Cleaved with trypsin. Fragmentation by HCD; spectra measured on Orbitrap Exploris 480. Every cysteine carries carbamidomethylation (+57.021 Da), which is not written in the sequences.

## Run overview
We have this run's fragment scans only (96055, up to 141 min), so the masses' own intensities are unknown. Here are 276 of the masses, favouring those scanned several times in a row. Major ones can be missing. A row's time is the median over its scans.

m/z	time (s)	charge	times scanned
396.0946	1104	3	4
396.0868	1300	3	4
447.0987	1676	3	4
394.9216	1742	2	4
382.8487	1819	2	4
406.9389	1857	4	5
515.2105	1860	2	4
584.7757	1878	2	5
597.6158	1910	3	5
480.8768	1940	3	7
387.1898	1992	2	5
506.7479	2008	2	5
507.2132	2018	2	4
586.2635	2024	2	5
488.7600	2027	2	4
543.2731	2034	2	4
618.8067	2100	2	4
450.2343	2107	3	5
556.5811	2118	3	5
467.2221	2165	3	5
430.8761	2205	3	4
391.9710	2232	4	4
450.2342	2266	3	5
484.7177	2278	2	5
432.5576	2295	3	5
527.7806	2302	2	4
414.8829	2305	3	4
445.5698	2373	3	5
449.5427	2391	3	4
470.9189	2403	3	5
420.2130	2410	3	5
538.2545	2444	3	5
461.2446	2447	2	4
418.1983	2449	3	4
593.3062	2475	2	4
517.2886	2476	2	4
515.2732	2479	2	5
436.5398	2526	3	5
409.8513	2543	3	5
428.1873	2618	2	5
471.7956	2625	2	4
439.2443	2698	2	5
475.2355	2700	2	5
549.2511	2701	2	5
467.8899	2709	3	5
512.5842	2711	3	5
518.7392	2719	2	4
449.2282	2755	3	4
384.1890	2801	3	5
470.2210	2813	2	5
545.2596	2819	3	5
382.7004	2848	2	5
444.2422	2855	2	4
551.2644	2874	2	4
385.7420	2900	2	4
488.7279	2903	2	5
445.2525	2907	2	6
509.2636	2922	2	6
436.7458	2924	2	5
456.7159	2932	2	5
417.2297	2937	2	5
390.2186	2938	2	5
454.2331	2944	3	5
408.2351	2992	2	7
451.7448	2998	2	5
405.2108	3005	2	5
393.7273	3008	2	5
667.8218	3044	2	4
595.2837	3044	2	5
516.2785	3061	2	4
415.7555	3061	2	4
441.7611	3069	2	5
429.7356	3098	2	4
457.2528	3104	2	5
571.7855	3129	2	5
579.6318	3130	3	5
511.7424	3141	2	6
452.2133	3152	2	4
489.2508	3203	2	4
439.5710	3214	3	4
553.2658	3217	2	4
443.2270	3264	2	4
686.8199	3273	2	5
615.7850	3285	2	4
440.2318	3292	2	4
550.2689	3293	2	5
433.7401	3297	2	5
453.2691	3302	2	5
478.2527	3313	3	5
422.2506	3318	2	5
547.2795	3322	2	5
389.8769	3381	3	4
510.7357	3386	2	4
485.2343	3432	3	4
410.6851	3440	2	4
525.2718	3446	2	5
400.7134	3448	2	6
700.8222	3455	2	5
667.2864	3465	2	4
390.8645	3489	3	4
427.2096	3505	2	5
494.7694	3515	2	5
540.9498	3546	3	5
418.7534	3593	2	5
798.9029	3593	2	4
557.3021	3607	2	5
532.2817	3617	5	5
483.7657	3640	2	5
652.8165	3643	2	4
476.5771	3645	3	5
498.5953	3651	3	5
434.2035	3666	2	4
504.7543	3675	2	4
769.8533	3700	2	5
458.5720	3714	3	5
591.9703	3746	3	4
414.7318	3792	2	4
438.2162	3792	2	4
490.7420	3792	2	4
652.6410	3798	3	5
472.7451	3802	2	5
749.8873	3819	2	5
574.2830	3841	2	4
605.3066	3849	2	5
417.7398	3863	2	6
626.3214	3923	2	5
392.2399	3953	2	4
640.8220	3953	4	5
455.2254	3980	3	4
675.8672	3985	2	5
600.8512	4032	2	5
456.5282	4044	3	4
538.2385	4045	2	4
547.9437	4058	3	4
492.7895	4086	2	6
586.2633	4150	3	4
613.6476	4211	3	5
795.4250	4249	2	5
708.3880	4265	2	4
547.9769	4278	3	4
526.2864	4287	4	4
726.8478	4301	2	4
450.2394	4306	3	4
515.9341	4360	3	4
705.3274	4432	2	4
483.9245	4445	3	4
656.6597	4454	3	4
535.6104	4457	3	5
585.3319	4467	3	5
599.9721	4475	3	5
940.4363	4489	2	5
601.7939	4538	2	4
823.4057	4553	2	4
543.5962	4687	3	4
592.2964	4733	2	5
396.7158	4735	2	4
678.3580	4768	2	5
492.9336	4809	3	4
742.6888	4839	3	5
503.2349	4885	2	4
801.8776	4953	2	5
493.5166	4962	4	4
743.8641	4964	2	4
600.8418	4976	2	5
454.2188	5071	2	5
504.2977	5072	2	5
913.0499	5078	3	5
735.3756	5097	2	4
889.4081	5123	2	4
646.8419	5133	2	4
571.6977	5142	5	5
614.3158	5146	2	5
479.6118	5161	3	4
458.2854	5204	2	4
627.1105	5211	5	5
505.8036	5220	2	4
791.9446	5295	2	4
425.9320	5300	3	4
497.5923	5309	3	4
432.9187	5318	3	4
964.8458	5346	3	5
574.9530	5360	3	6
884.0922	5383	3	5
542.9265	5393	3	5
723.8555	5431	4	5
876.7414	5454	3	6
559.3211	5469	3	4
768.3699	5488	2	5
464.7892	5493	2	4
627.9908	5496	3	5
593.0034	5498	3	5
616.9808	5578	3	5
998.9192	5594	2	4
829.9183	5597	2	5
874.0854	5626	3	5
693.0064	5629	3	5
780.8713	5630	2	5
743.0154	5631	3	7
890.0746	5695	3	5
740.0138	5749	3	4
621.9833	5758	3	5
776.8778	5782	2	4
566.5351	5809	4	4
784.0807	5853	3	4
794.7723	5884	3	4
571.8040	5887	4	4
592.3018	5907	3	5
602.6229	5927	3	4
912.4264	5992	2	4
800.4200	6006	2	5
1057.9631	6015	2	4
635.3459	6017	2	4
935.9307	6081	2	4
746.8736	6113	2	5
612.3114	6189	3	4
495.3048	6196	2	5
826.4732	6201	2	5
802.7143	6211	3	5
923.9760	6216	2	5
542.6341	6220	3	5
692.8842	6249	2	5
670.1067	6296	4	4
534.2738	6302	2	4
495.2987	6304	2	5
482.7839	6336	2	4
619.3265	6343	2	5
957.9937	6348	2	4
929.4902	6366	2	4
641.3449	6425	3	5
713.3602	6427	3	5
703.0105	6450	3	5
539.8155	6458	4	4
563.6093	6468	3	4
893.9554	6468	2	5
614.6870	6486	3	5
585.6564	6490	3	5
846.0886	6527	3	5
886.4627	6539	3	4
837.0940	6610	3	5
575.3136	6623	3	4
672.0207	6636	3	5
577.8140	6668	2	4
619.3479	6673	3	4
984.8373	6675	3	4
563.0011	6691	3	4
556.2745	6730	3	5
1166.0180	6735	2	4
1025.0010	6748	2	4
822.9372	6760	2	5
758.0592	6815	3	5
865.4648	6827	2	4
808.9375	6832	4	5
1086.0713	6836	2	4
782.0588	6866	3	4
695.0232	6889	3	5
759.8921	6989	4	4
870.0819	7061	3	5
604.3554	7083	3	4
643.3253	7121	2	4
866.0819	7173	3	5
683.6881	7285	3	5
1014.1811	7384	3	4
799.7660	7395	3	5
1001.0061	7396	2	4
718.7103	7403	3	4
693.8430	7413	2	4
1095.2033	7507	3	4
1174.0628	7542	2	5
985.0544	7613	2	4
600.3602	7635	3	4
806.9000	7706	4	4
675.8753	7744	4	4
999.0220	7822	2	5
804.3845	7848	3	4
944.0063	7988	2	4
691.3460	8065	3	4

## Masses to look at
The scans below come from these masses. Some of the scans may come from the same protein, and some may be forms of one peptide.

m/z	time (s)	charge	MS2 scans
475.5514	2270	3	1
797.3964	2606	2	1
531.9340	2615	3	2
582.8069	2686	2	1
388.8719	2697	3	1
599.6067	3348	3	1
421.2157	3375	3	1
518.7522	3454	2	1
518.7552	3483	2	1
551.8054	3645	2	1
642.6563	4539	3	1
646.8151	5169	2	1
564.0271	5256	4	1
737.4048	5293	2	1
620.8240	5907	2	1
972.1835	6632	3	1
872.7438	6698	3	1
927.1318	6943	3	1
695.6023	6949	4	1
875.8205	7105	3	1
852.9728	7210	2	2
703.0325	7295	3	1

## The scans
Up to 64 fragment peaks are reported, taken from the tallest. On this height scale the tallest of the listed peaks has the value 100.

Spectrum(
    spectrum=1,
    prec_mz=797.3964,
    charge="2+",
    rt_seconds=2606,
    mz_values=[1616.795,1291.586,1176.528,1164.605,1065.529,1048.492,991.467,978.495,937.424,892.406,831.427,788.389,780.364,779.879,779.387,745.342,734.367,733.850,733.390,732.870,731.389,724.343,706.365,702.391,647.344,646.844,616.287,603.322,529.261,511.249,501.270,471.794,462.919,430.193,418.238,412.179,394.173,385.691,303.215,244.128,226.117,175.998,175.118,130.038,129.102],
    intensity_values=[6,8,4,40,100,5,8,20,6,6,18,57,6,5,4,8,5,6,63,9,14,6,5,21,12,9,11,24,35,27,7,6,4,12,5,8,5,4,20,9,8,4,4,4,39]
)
Sequence: EGDKVSFEVGQDRK
Probability correct: 0.99
From: Cold shock protein (cspAp12, Q1M352, Rhizobium johnstonii)
Annotated peaks: y(1)-H2O 129.102, int. DK 244.128, y(2) 303.215, b(4)-H2O 412.179, y(3) 418.238, b(4) 430.193, b(5)-H2O 511.249, b(5) 529.261, y(5) 603.322, b(6) 616.287, y(11)++ 646.844, y(11)++ isotope 647.344, y(6) 702.391, b(13)++ 724.343, y(13)++ 732.870, b(7)-H2O 745.342, parent-H2O++ 788.389, y(7) 831.427, b(8) 892.406, y(8) 978.495, b(9) 991.467, b(10) 1048.492, y(9) 1065.529, y(10) 1164.605, b(12) 1291.586

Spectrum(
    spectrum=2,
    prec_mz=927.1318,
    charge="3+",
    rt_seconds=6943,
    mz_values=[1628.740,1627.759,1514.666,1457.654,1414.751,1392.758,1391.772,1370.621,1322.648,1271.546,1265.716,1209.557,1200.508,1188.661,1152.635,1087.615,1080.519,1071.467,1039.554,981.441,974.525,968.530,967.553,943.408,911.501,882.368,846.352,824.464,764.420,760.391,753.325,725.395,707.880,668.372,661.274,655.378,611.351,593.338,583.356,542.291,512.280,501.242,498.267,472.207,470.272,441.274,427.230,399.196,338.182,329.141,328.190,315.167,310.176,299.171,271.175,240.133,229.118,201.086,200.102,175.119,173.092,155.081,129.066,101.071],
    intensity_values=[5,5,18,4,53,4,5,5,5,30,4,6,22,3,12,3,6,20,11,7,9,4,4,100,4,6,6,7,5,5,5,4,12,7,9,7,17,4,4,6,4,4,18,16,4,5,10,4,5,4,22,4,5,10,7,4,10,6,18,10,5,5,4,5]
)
Sequence: GAAVGAAIGGVSGALIGSVAEQPGQCYYR
Probability correct: 0.99
From: YMGG-like Gly-zipper domain-containing protein (RL4380, Q1MB18, Rhizobium johnstonii)
Annotated peaks: a(2) 101.071, b(2) 129.066, int. PG 155.081, int. AE-CO 173.092, y(1) 175.119, b(3) 200.102, int. AE 201.086, a(4) 271.175, b(4) 299.171, int. VSGA 315.167, y(2) 338.182, b(6) 427.230, a(7) 470.272, y(7)++ 472.207, b(7) 498.267, y(3) 501.242, a(8) 583.356, b(8)-H2O 593.338, b(8) 611.351, y(4) 661.274, b(9) 668.372, b(10) 725.395, b(11) 824.464, y(6) 846.352, b(12) 911.501, y(7) 943.408, b(14) 1039.554, y(8) 1071.467, b(15) 1152.635, y(9) 1200.508, b(16) 1265.716, y(10) 1271.546, y(11) 1370.621, b(18)-H2O 1391.772, y(12) 1457.654, y(13) 1514.666, y(14) 1627.759
Further peaks fit a co-eluting peptide: EVVLPETITIQELSQR (2+), giving b(2) 229.118, y(6) 760.391, y(8) 974.525, y(9) 1087.615, y(10) 1188.661, y(12) 1414.751

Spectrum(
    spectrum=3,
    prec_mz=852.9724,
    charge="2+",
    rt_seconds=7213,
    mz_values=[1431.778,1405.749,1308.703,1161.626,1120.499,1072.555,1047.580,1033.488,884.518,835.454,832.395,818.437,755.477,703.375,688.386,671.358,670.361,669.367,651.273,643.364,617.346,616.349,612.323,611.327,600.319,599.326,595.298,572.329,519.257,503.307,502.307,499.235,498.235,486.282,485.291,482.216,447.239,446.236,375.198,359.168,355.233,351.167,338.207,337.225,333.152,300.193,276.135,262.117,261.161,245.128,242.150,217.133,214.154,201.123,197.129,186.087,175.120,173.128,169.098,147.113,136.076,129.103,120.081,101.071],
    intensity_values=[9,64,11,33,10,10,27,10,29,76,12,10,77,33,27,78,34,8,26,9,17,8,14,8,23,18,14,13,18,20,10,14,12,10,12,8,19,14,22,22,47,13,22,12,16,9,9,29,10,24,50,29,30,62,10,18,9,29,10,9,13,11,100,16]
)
Sequence: SLVPFNYEPVLASIR
Probability correct: 0.99
From: 2-oxoglutarate dehydrogenase E1 component (pRL80083, Q1M9D4, Rhizobium johnstonii)
Annotated peaks: immonium F 120.081, immonium Y 136.076, a(2) 173.128, y(1) 175.120, b(2) 201.123, b(3) 300.193, int. PFN 359.168, int. PFNYE 651.273, y(12)++ 703.375, y(7) 755.477, y(8) 884.518, y(9) 1047.580, y(10) 1161.626, y(11) 1308.703, y(12) 1405.749

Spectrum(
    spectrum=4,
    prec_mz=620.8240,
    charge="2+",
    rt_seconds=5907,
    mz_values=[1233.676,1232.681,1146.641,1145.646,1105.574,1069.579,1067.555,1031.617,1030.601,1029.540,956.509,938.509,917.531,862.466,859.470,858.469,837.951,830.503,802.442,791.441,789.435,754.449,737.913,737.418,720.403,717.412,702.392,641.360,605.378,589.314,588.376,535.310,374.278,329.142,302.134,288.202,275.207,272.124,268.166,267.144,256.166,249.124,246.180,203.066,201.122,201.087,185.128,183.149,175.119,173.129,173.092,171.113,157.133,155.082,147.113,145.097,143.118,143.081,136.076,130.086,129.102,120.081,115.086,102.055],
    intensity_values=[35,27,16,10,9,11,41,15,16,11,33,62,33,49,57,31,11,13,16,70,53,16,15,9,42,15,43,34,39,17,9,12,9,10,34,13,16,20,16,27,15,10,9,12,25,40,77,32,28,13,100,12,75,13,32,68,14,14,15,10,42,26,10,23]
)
Sequence: TAEFADGFIIR as its M+1 isotope
Probability correct: 0.99
From: Uncharacterized protein (A4U53_27205, A0A179BJU4, Rhizobium leguminosarum)
Annotated peaks: immonium E 102.055, immonium F 120.081, a(2) 145.097, b(2)-H2O 155.082, b(2) 173.092, y(1) 175.119, y(2) 288.202, b(3) 302.134, y(5) 605.378, y(6)-H2O 702.392, y(6) 720.403, y(7) 791.441, y(8) 938.509, y(9) 1067.555

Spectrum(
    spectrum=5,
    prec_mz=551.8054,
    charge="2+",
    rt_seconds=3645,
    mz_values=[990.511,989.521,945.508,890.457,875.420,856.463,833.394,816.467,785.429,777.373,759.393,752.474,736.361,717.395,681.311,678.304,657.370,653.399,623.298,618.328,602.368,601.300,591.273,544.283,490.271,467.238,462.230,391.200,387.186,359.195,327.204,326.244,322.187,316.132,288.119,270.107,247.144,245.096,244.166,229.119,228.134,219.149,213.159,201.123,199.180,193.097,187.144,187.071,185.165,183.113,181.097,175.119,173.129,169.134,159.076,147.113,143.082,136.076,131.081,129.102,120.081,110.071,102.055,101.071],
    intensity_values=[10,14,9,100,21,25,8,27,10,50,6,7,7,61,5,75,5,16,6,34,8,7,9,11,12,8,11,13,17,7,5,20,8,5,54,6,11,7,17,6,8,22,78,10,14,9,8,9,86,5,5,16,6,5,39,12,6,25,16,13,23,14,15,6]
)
Sequence: IVLVSEASER
Probability correct: 0.90
From: 2-oxoglutarate dehydrogenase E1 component (pRL80083, Q1M9D4, Rhizobium johnstonii)
Annotated peaks: immonium E 102.055, y(1) 175.119, a(2) 185.165, b(2) 213.159, b(3) 326.244, y(4) 462.230, y(5) 591.273, y(6) 678.304, y(7) 777.373, y(8) 890.457, y(9) 989.521
Further peaks fit a co-eluting peptide: TGEVVQVM(ox)PK (2+), giving y(1) 147.113, b(2) 159.076, y(2) 244.166, b(3) 288.119, b(4) 387.186, y(3) 391.200, y(4) 490.271, y(5) 618.328, y(6) 717.395, y(7) 816.467, y(8) 945.508

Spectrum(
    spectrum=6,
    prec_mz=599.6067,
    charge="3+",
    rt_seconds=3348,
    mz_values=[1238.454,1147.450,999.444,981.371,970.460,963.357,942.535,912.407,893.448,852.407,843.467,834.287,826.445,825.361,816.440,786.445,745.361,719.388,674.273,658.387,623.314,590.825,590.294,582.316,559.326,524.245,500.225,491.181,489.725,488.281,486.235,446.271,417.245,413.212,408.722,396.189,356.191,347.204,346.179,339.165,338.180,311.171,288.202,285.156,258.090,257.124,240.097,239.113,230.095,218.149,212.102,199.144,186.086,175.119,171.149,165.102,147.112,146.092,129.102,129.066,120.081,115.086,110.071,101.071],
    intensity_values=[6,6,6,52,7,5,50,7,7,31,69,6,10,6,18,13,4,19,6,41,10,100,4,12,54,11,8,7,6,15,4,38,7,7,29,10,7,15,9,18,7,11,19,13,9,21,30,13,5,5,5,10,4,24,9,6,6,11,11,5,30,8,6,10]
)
Sequence: FCDRTEGDPCIVTAR
Probability correct: 0.99
From: Uncharacterized protein (A4U53_27205, A0A179BJU4, Rhizobium leguminosarum)
Annotated peaks: immonium F 120.081, y(3)-H2O++ 165.102, y(1) 175.119, y(3) 347.204, y(7)++ 408.722, y(4) 446.271, y(9)-NH3++ 486.235, y(6) 719.388, y(13)++ 745.361, y(7) 816.440, y(14)++ 825.361, b(8)-H2O 963.357, b(8) 981.371, b(10) 1238.454

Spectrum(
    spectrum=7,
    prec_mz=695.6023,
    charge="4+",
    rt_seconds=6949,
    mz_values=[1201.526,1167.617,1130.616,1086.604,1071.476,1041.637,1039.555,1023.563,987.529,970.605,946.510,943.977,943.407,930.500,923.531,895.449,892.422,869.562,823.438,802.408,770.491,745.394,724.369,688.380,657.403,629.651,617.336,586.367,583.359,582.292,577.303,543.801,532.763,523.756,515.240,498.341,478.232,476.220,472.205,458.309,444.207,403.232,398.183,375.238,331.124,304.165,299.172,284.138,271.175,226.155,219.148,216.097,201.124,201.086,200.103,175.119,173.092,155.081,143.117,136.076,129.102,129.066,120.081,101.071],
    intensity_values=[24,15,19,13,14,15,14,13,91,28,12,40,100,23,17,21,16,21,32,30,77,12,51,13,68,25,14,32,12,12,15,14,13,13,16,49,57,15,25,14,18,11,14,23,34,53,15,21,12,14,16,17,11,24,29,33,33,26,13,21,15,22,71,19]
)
Same neutral mass as scan 2, in a different charge state and at about the same time. Recurring here: scan 2's b(2), b(3), b(4), b(14), y(1), y(7), y(7)++ and y(8).
Sequence: GAAVGAAIGGVSGALIGSVAEQPGQCYYR
Probability correct: 0.90
From: YMGG-like Gly-zipper domain-containing protein (RL4380, Q1MB18, Rhizobium johnstonii)
Annotated peaks: a(2) 101.071, b(2) 129.066, immonium Y 136.076, y(1) 175.119, b(3) 200.103, a(4) 271.175, b(4) 299.172, y(7)++ 472.205, y(7) 943.407, b(14) 1039.555, y(8) 1071.476
Further peaks fit a co-eluting peptide: VGFVGGM(ox)DIPLIR (2+), giving b(3) 304.165, b(4) 403.232, y(4) 498.341, b(9) 892.422, y(9) 987.529, y(10) 1086.604

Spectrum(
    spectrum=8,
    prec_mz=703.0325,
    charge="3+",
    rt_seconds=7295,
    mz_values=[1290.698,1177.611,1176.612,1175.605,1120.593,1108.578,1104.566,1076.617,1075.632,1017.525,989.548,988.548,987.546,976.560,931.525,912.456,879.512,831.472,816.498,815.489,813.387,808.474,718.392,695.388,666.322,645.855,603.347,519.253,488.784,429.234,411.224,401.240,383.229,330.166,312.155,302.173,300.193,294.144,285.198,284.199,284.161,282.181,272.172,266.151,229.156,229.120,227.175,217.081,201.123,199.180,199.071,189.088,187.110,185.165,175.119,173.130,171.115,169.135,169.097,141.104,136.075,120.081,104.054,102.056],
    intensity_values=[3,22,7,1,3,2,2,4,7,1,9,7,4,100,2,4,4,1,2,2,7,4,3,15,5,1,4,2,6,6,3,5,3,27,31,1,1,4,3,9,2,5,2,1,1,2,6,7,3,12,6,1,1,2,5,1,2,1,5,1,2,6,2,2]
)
Sequence: GLLASALSGNDPVVFFESQR
Probability correct: 0.90
From: 2-oxoglutarate dehydrogenase E1 component (pRL80083, Q1M9D4, Rhizobium johnstonii)
Annotated peaks: immonium E 102.056, immonium F 120.081, b(2) 171.115, y(1) 175.119, b(3) 284.199, y(4) 519.253, y(5) 666.322, y(6) 813.387, y(7) 912.456, y(9) 1108.578, b(13)-H2O 1177.611
Further peaks fit a co-eluting peptide: ESIVPALPYIFR (2+), giving b(2) 217.081, b(3) 330.166, b(4) 429.234, y(5) 695.388, y(6) 808.474, y(7) 879.512, y(8) 976.560, y(9) 1075.632

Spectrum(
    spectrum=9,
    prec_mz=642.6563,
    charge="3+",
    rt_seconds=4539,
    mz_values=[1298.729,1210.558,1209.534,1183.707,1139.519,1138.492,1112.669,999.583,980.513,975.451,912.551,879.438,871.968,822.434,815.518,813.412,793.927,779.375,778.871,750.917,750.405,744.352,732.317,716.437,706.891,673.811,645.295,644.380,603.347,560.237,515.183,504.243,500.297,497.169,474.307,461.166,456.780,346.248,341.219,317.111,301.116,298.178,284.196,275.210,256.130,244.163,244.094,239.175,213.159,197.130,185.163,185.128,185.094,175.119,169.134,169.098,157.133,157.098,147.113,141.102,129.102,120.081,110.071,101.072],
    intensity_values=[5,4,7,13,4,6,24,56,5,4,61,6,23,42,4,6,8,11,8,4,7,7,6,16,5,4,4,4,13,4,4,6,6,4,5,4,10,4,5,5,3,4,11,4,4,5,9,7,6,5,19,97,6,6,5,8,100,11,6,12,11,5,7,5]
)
Sequence: APSIPIHAYDENIEAER as its M+1 isotope
Probability correct: 0.80
Could also be: none of these (confidence 0.20)
From: 2-oxoglutarate dehydrogenase E1 component (pRL80083, Q1M9D4, Rhizobium johnstonii), if the peptide is right
Annotated peaks: immonium H 110.071, a(2) 141.102, b(2) 169.098, y(1) 175.119, b(3) 256.130, y(4) 504.243, y(11)++ 673.811, y(13)++ 778.871, y(13)++ isotope 779.375, y(8) 975.451, y(9) 1138.492, y(10) 1209.534

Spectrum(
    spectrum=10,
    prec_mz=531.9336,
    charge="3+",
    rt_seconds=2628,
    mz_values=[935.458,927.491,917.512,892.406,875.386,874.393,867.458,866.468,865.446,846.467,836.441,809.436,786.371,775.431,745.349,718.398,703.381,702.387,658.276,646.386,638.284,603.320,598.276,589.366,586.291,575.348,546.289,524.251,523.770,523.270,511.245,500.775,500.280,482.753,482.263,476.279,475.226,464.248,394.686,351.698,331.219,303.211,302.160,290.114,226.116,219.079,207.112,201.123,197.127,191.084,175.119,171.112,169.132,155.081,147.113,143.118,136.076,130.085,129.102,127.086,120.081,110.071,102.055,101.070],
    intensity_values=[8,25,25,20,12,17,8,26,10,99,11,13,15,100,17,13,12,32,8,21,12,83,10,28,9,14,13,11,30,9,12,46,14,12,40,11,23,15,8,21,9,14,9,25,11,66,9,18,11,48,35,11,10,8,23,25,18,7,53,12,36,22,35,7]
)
Same neutral mass as scan 1, at another charge and at about the same time. Recurring here: scan 1's b(8), y(2), y(5) and y(6).
Sequence: EGDKVSFEVGQDRK
Probability correct: 0.90
From: Cold shock protein (cspAp12, Q1M352, Rhizobium johnstonii)
Annotated peaks: immonium Q 101.070, a(1) 102.055, immonium F 120.081, y(1)-H2O 129.102, y(1)-NH3 130.085, y(1) 147.113, y(5)++ 302.160, y(2) 303.211, y(6)++ 351.698, b(5)-H2O 511.245, y(4) 546.289, y(5)-NH3 586.291, b(6)-H2O 598.276, y(5) 603.320, y(6) 702.387, b(7)-H2O 745.349, b(8)-H2O 874.393, b(8)-NH3 875.386, b(8) 892.406
Further peaks fit a co-eluting peptide: M(ox)AAGETTVIR (2+), giving y(1) 175.119, b(2) 219.079, b(3) 290.114, y(5) 589.366, y(7) 775.431, y(8) 846.467

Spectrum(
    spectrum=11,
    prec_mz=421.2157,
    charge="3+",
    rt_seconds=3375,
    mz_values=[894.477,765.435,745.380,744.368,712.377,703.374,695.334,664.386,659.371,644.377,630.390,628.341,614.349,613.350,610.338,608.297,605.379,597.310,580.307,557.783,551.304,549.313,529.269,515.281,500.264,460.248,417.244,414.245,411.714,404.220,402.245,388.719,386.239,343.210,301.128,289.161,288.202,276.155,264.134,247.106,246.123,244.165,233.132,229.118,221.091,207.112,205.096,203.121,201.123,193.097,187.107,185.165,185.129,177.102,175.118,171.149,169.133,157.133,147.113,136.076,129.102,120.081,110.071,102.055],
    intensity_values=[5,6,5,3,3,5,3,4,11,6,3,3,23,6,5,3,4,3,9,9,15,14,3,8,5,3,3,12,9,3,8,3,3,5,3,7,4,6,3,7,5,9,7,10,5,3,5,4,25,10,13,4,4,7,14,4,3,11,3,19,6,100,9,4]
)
Sequence: FGYETLHAAPR
Probability correct: 0.99
From: 2-oxoglutarate dehydrogenase E1 component (pRL80083, Q1M9D4, Rhizobium johnstonii)
Annotated peaks: immonium E 102.055, immonium H 110.071, immonium F 120.081, immonium Y 136.076, y(1) 175.118, a(2) 177.102, int. GY-CO 193.097, b(2) 205.096, int. GY 221.091, y(5)++ 276.155, y(3) 343.210, y(4) 414.245, y(9)++ 529.269, y(5) 551.304, y(10)++ 557.783, y(6) 664.386, y(7) 765.435, y(8) 894.477

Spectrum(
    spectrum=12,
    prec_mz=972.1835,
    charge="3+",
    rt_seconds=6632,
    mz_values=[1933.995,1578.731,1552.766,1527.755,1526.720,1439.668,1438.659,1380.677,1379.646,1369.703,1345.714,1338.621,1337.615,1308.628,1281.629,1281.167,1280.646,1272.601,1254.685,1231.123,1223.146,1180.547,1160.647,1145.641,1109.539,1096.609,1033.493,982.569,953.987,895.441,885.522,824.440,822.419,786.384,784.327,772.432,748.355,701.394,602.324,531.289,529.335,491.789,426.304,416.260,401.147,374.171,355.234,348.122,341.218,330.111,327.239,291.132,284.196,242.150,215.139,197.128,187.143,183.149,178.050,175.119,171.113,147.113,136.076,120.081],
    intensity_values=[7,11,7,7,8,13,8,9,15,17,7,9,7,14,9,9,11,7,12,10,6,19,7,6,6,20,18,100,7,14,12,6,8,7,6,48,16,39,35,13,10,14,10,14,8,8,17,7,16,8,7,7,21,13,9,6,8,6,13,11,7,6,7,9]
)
Sequence: IGLAVNQQAIHAETVDGTNPLAVADAVAR
Probability correct: 0.99
From: 2-oxoglutarate dehydrogenase E1 component (pRL80083, Q1M9D4, Rhizobium johnstonii)
Annotated peaks: b(2) 171.113, y(1) 175.119, int. GLA 242.150, b(3) 284.196, a(4) 327.239, int. GLAV 341.218, b(4) 355.234, y(4) 416.260, y(10)++ 491.789, y(5) 531.289, y(6) 602.324, y(7) 701.394, y(8) 772.432, b(16)-NH3++ 822.419, y(9) 885.522, y(19)++ 953.987, y(10) 982.569, y(11) 1096.609, b(11) 1145.641, y(24)++ 1231.123, y(13) 1254.685, y(25)++ 1280.646, b(13) 1345.714, y(14) 1369.703

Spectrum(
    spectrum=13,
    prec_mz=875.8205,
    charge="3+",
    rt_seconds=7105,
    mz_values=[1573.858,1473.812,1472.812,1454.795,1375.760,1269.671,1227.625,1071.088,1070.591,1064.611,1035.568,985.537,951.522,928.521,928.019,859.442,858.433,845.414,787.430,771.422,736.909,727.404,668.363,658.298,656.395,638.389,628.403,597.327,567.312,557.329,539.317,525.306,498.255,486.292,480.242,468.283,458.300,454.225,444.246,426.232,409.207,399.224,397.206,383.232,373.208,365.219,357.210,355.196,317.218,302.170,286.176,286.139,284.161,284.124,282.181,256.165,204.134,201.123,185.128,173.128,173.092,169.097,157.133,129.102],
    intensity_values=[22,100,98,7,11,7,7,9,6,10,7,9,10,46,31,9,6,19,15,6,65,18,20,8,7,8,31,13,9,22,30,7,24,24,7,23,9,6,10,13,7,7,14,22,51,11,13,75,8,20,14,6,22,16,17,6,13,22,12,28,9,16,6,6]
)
Sequence: SITAIAVDPALTPPVDIHADPTLIGK
Probability correct: 0.99
From: 2-oxoglutarate dehydrogenase E1 component (pRL80083, Q1M9D4, Rhizobium johnstonii)
Annotated peaks: y(1)-H2O 129.102, int. AI-CO 157.133, int. PA 169.097, int. TA 173.092, a(2) 173.128, int. AI 185.128, b(2) 201.123, y(2) 204.134, int. AIA 256.165, int. PAL 282.181, int. DPA 284.124, b(3)-H2O 284.161, int. AVD 286.139, int. ITA 286.176, b(3) 302.170, y(3) 317.218, b(4)-H2O 355.196, b(4) 373.208, int. DPAL 397.206, y(8)-NH3++ 399.224, int. PPVD 409.207, a(5) 458.300, b(5)-H2O 468.283, b(5) 486.292, b(6)-H2O 539.317, b(6) 557.329, y(6) 628.403, b(7)-H2O 638.389, b(7) 656.395, y(14)++ 736.909, b(8) 771.422, y(15)++ 787.430, y(18)++ 928.019, y(18)++ isotope 928.521, y(9) 951.522, y(19)++ 985.537, y(10) 1064.611, y(21)++ 1070.591, y(21)++ isotope 1071.088, y(13) 1375.760, y(14)-H2O 1454.795, y(14) 1472.812, y(14) isotope 1473.812, y(15) 1573.858

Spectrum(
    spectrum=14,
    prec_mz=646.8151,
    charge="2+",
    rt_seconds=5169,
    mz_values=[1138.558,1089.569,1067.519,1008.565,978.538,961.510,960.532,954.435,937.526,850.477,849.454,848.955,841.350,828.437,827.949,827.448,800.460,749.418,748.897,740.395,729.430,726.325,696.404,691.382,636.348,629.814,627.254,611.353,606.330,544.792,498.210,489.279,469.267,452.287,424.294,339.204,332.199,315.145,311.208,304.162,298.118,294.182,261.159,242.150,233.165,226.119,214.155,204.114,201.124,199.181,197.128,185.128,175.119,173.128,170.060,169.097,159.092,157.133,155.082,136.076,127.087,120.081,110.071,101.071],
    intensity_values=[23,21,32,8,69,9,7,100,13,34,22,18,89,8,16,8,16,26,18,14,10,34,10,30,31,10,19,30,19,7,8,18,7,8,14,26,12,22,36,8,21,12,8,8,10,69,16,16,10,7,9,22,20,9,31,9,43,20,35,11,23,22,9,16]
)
Sequence: GPALLDVECYR
Probability correct: 0.99
From: 2-oxoglutarate dehydrogenase E1 component (pRL80083, Q1M9D4, Rhizobium johnstonii)
Annotated peaks: a(2) 127.087, immonium Y 136.076, b(2) 155.082, y(1) 175.119, b(3) 226.119, a(4) 311.208, b(4) 339.204, a(5) 424.294, b(5) 452.287, y(3) 498.210, y(4) 627.254, y(5) 726.325, y(6) 841.350, y(7) 954.435, y(8) 1067.519, y(9) 1138.558
Further peaks fit a co-eluting peptide: WQQTLFGGVTR (2+), giving b(2) 315.145, y(5) 489.279, y(6) 636.348, y(8) 850.477, y(9) 978.538

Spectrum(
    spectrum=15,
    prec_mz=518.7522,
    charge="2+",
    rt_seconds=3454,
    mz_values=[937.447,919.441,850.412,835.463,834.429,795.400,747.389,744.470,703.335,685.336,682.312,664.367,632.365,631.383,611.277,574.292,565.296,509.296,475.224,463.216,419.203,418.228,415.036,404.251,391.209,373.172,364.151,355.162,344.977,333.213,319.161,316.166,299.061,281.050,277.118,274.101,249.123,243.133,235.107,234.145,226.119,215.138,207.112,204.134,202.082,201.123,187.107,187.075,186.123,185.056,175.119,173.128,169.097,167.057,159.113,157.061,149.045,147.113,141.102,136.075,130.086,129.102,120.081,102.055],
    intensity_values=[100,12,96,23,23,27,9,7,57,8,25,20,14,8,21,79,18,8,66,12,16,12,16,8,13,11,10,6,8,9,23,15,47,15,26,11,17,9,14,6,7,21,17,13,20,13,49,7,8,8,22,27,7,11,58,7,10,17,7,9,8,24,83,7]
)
Sequence: VSFEVGQDR
Probability correct: 0.90
From: Cold shock protein (cspAp12, Q1M352, Rhizobium johnstonii)
Annotated peaks: immonium E 102.055, immonium F 120.081, a(2) 159.113, b(2)-H2O 169.097, y(1) 175.119, b(2) 187.107, int. SF-CO 207.112, int. SF 235.107, int. FE-CO 249.123, int. FE 277.118, b(3)-H2O 316.166, int. SFE 364.151, b(4) 463.216, y(4) 475.224, y(5) 574.292, y(6) 703.335

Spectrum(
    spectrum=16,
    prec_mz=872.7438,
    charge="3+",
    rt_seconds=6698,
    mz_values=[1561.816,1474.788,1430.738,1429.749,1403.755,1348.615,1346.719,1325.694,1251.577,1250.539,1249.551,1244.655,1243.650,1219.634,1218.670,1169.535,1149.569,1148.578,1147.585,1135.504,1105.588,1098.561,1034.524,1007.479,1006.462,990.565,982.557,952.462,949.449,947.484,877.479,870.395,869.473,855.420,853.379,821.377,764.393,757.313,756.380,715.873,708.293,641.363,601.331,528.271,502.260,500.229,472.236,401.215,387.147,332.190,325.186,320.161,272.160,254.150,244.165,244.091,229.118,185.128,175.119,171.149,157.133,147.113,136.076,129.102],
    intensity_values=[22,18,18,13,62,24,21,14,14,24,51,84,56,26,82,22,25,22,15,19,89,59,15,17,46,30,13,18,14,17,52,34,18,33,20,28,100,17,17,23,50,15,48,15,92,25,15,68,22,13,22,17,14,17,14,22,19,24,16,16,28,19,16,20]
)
Sequence: QDINNDGLIDAVVNEGQLTCDGQK
Probability correct: 0.99
From: Uncharacterized protein (A4U53_27205, A0A179BJU4, Rhizobium leguminosarum)
Annotated peaks: y(1)-H2O 129.102, y(1) 147.113, b(2) 244.091, y(3) 332.190, y(6) 708.293, b(7) 757.313, y(7) 821.377, b(8)-NH3 853.379, b(8) 870.395, y(8) 949.449, y(9) 1006.462, y(19)-H2O++ 1007.479, y(10) 1135.504, b(11) 1169.535, y(11) 1249.551, b(12)-NH3 1251.577, y(12) 1348.615
Further peaks fit a co-eluting peptide: ALSAGQLDLLYVTPER (2+), giving y(1) 175.119, b(2) 185.128, b(3) 272.160, y(3) 401.215, y(4) 502.260, y(5) 601.331, b(7) 641.363, y(6) 764.393, b(9) 869.473, y(7) 877.479, b(10) 982.557, y(8) 990.565, y(9) 1105.588, y(10) 1218.670, y(12) 1403.755, y(13) 1474.788, y(14) 1561.816

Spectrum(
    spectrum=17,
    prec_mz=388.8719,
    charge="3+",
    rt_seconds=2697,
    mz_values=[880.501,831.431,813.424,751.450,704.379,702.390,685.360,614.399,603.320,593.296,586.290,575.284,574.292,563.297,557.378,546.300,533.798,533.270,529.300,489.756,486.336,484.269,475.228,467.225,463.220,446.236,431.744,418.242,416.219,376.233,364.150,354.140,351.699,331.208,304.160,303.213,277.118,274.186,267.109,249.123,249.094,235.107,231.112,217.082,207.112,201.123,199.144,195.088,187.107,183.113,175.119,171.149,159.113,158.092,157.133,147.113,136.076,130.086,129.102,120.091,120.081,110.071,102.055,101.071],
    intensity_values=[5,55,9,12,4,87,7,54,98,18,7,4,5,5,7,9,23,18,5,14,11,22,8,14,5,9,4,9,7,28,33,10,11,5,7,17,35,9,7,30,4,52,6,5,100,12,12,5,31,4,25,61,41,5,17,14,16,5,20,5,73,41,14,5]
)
Against scan 15, this peptide measures about 128.10 Da heavier. Shared peaks include scan 15's b(2) and b(4). Shifted by that mass: that scan's y(4) to 603.320 (y(5) here), y(5) to 702.390 (y(6) here), y(6) to 831.431 (y(7) here).
Sequence: VSFEVGQDRK
Probability correct: 0.99
From: Cold shock protein (cspAp12, Q1M352, Rhizobium johnstonii)
Annotated peaks: immonium Q 101.071, immonium E 102.055, immonium F 120.081, y(1)-H2O 129.102, y(1)-NH3 130.086, y(1) 147.113, a(2) 159.113, b(2) 187.107, y(2) 303.213, y(6)++ 351.699, int. SFE 364.150, y(7)++ 416.219, y(3) 418.242, b(4) 463.220, y(8)++ 489.756, y(9)++ 533.270, y(4) 546.300, y(5)-NH3 586.290, y(5) 603.320, y(6)-NH3 685.360, y(6) 702.390, y(7)-H2O 813.424, y(7) 831.431

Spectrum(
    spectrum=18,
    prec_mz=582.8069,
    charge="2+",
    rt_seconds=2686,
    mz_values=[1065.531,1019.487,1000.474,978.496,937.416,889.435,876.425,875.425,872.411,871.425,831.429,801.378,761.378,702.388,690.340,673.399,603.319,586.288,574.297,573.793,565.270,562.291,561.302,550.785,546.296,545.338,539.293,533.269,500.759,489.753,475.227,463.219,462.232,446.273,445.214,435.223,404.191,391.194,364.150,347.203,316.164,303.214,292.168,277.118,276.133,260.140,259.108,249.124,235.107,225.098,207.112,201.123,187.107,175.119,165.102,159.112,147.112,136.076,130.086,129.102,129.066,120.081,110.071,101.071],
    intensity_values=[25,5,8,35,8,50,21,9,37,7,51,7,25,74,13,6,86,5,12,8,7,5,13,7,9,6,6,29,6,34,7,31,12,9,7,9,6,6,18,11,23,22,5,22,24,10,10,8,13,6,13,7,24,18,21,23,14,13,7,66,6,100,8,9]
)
Same neutral mass as scan 17, at another charge and at about the same time. Shared peaks include that scan's y(1), y(2), y(4), y(5), y(6), y(7), y(8)++ and y(9)++.
Sequence: VSFEVGQDRK
Probability correct: 0.99
From: Cold shock protein (cspAp12, Q1M352, Rhizobium johnstonii)
Annotated peaks: immonium Q 101.071, immonium F 120.081, y(1)-H2O 129.102, y(1)-NH3 130.086, y(1) 147.112, a(2) 159.112, b(2) 187.107, int. SF-CO 207.112, int. SF 235.107, int. FE-CO 249.124, int. FE-H2O 259.108, int. FE 277.118, y(2) 303.214, b(3)-H2O 316.164, int. SFE 364.150, a(4) 435.223, b(4) 463.219, y(8)++ 489.753, y(9)++ 533.269, y(4) 546.296, b(5) 562.291, parent-H2O++ 573.793, y(5)-NH3 586.288, y(5) 603.319, y(6) 702.388, y(7) 831.429, y(8) 978.496, b(9)-H2O 1000.474, y(9) 1065.531
Further peaks fit a co-eluting peptide: M(ox)EGCQVVATR (2+), giving y(1) 175.119, y(3) 347.203, y(4) 446.273, y(5) 545.338, y(6) 673.399, y(9) 1019.487

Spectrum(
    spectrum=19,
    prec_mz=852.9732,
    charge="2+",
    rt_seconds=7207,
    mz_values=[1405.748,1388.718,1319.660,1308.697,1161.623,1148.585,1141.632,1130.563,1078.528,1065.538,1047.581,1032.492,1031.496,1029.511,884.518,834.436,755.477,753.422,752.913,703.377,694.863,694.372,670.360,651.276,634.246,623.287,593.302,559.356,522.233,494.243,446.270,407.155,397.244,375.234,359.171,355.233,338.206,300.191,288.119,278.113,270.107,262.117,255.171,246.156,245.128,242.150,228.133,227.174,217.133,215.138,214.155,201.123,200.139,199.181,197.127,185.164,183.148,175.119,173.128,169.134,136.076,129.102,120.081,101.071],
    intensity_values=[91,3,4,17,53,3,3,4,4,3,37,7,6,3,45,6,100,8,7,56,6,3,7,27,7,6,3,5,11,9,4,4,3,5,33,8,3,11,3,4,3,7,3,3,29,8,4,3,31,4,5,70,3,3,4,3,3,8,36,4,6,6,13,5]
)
The same precursor as scan 3 and at about the same time. Recurring here: that scan's y(1), y(7), y(8), y(9), y(10), y(11), y(12) and y(12)++.
Sequence: SLVPFNYEPVLASIR
Probability correct: 0.99
From: 2-oxoglutarate dehydrogenase E1 component (pRL80083, Q1M9D4, Rhizobium johnstonii)
Annotated peaks: immonium F 120.081, immonium Y 136.076, int. VP-CO 169.134, a(2) 173.128, y(1) 175.119, int. VP 197.127, b(2) 201.123, int. PF-CO 217.133, int. PF 245.128, int. FN 262.117, int. NY 278.113, b(3) 300.191, int. PFN 359.171, y(3) 375.234, b(4) 397.244, int. NYE 407.155, y(4) 446.270, int. PFNY 522.233, y(5) 559.356, int. PFNYE 651.276, y(12)-H2O++ 694.372, y(12)-NH3++ 694.863, y(12)++ 703.377, y(13)++ 752.913, y(13)++ isotope 753.422, y(7) 755.477, y(8) 884.518, b(9)-H2O 1029.511, y(9) 1047.581, y(10) 1161.623, y(11) 1308.697, y(12)-NH3 1388.718, y(12) 1405.748

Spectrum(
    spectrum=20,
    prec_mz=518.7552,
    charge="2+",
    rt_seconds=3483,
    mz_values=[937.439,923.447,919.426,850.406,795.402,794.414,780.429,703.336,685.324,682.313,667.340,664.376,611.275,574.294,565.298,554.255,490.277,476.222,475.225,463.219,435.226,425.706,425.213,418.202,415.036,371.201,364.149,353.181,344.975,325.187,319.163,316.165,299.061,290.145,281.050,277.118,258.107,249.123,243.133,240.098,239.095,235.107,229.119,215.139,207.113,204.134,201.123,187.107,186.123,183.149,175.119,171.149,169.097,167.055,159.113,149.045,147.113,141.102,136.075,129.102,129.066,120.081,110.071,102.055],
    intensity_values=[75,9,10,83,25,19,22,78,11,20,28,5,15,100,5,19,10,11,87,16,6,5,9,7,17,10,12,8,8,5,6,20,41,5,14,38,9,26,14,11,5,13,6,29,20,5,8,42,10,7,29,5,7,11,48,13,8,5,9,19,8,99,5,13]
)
Same precursor as scan 15 and at about the same time. Shared peaks include that scan's b(2), b(4), y(1), y(4), y(5) and y(6).
Sequence: VSFEVGQDR
Probability correct: 0.99
From: Cold shock protein (cspAp12, Q1M352, Rhizobium johnstonii)
Annotated peaks: immonium E 102.055, immonium F 120.081, a(2) 159.113, b(2)-H2O 169.097, y(1) 175.119, b(2) 187.107, int. EV-CO 201.123, int. SF-CO 207.113, int. EV 229.119, int. SF 235.107, int. FE-CO 249.123, int. FE 277.118, y(2) 290.145, b(3)-H2O 316.165, int. SFE 364.149, y(3) 418.202, y(7)++ 425.706, a(4) 435.226, b(4) 463.219, y(4) 475.225, y(5) 574.294, y(6)-H2O 685.324, y(6) 703.336, y(7) 850.406, y(8)-H2O 919.426, y(8) 937.439

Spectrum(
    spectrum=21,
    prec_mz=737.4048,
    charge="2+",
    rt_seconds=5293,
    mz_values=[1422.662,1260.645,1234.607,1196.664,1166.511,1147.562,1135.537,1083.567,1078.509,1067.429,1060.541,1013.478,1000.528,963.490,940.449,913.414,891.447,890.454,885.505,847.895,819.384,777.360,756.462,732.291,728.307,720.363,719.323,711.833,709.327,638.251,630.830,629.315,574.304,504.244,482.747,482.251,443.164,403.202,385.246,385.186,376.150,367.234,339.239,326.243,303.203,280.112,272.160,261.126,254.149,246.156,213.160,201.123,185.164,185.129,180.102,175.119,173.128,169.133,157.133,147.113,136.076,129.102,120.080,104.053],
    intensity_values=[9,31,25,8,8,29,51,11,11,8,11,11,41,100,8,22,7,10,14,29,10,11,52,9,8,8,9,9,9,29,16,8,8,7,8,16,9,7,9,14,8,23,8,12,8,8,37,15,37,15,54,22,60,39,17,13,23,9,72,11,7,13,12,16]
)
Sequence: unidentified
Seems to contain ions of: AISLMGGGTGMVGDPSFKEEAR (3+), giving y(1) 175.119, b(2) 185.129, y(2) 246.156, b(3) 272.160, b(4) 385.246, y(4) 504.244, y(8) 963.490, y(9) 1078.509, y(10) 1135.537, y(11) 1234.607, y(13) 1422.662

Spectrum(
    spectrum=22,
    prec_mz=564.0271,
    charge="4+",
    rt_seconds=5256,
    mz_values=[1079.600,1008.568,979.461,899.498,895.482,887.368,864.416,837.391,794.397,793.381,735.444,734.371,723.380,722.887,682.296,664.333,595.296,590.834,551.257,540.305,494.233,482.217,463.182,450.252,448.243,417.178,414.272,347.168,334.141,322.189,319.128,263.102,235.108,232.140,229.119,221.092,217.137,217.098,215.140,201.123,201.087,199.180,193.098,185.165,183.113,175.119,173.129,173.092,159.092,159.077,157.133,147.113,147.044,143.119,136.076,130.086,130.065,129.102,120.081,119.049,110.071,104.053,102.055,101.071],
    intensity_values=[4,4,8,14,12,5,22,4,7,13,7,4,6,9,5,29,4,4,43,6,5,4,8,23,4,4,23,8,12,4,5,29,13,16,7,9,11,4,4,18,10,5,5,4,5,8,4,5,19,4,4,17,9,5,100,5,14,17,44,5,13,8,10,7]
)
Sequence: YGAQHSQDWTALCAHIPGLK
Probability correct: 0.90
From: 2-oxoglutarate dehydrogenase E1 component (pRL80083, Q1M9D4, Rhizobium johnstonii)
Annotated peaks: immonium Q 101.071, immonium H 110.071, y(1)-H2O 129.102, y(1)-NH3 130.086, immonium Y 136.076, y(1) 147.113, immonium W 159.092, a(2) 193.098, b(2) 221.092, int. AHI 322.189, y(4) 414.272, y(8)++ 448.243, int. LCAH 482.217, y(10)++ 540.305, y(11)++ 590.834, y(7) 735.444, b(8) 887.368, y(8) 895.482, y(9) 1008.568, y(10) 1079.600

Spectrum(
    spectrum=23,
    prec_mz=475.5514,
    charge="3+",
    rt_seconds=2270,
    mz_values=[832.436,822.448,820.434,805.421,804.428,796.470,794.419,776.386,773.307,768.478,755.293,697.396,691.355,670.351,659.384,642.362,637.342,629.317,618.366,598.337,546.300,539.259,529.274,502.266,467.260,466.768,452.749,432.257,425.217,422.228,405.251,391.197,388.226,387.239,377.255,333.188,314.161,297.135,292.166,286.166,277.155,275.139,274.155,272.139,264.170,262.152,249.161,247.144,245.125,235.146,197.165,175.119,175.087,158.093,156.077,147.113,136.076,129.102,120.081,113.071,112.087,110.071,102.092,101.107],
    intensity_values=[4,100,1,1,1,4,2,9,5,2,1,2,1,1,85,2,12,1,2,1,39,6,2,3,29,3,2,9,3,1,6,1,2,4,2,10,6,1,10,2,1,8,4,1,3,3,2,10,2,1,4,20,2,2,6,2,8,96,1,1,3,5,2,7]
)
Sequence: SSGHSTTDINSYR
Probability correct: 0.90
From: 2-oxoglutarate dehydrogenase E1 component (pRL80083, Q1M9D4, Rhizobium johnstonii)
Annotated peaks: immonium H 110.071, immonium R-NH3 112.087, immonium Y 136.076, y(1)-NH3 158.093, y(1) 175.119, y(3) 425.217, y(4) 539.259, b(8)-H2O 755.293, b(8) 773.307
Further peaks fit a co-eluting peptide: KYINVASR (2+), giving y(2) 262.152, b(2) 292.166, y(3) 333.188, b(3) 405.251, y(4) 432.257, y(5) 546.300, y(6) 659.384, y(7) 822.448

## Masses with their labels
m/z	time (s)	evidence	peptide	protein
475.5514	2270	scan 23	SSGHSTTDINSYR	2-oxoglutarate dehydrogenase E1 component (Q1M9D4)
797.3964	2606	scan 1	EGDKVSFEVGQDRK	cspAp12
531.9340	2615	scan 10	EGDKVSFEVGQDRK	cspAp12
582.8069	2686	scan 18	VSFEVGQDRK	cspAp12
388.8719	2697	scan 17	VSFEVGQDRK	cspAp12
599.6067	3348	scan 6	FCDRTEGDPCIVTAR	Uncharacterized protein (A0A179BJU4)
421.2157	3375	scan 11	FGYETLHAAPR	2-oxoglutarate dehydrogenase E1 component (Q1M9D4)
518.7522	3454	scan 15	VSFEVGQDR	cspAp12
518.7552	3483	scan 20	VSFEVGQDR	cspAp12
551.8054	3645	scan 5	IVLVSEASER	2-oxoglutarate dehydrogenase E1 component (Q1M9D4)
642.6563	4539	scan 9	APSIPIHAYDENIEAER as its M+1 isotope (uncertain)	2-oxoglutarate dehydrogenase E1 component (Q1M9D4), if the peptide is right
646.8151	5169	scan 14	GPALLDVECYR	2-oxoglutarate dehydrogenase E1 component (Q1M9D4)
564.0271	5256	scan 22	YGAQHSQDWTALCAHIPGLK	2-oxoglutarate dehydrogenase E1 component (Q1M9D4)
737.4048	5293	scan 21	no label	-
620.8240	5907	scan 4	TAEFADGFIIR as its M+1 isotope	Uncharacterized protein (A0A179BJU4)
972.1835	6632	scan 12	IGLAVNQQAIHAETVDGTNPLAVADAVAR	2-oxoglutarate dehydrogenase E1 component (Q1M9D4)
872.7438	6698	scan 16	QDINNDGLIDAVVNEGQLTCDGQK	Uncharacterized protein (A0A179BJU4)
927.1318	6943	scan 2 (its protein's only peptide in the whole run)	GAAVGAAIGGVSGALIGSVAEQPGQCYYR	YMGG-like Gly-zipper domain-containing protein (Q1MB18) (rests on one peptide)
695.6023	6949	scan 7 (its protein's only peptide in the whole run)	GAAVGAAIGGVSGALIGSVAEQPGQCYYR	YMGG-like Gly-zipper domain-containing protein (Q1MB18) (rests on one peptide)
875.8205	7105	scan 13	SITAIAVDPALTPPVDIHADPTLIGK	2-oxoglutarate dehydrogenase E1 component (Q1M9D4)
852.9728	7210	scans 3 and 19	SLVPFNYEPVLASIR	2-oxoglutarate dehydrogenase E1 component (Q1M9D4)
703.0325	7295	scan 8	GLLASALSGNDPVVFFESQR	2-oxoglutarate dehydrogenase E1 component (Q1M9D4)

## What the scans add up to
- Scans 1, 10, 15, 17, 18 and 20: 3 peptides of Cold shock protein (cspAp12, Q1M352, Rhizobium johnstonii). These scans cover residues 42-55 of its 67 residues.
- Scans 3, 5, 8, 11, 12, 13, 14, 19, 22 and 23: 9 peptides of 2-oxoglutarate dehydrogenase E1 component (pRL80083, Q1M9D4, Rhizobium johnstonii). These scans cover residues 276-304, 314-337, 382-407, 577-596, 608-627, 695-709, 714-723 and 737-747 of its 804 residues. Scan 9 may belong here too.
- Scans 4, 6 and 16: 3 peptides of Uncharacterized protein (A4U53_27205, A0A179BJU4, Rhizobium leguminosarum). These scans cover residues 45-79 and 131-145 of its 157 residues.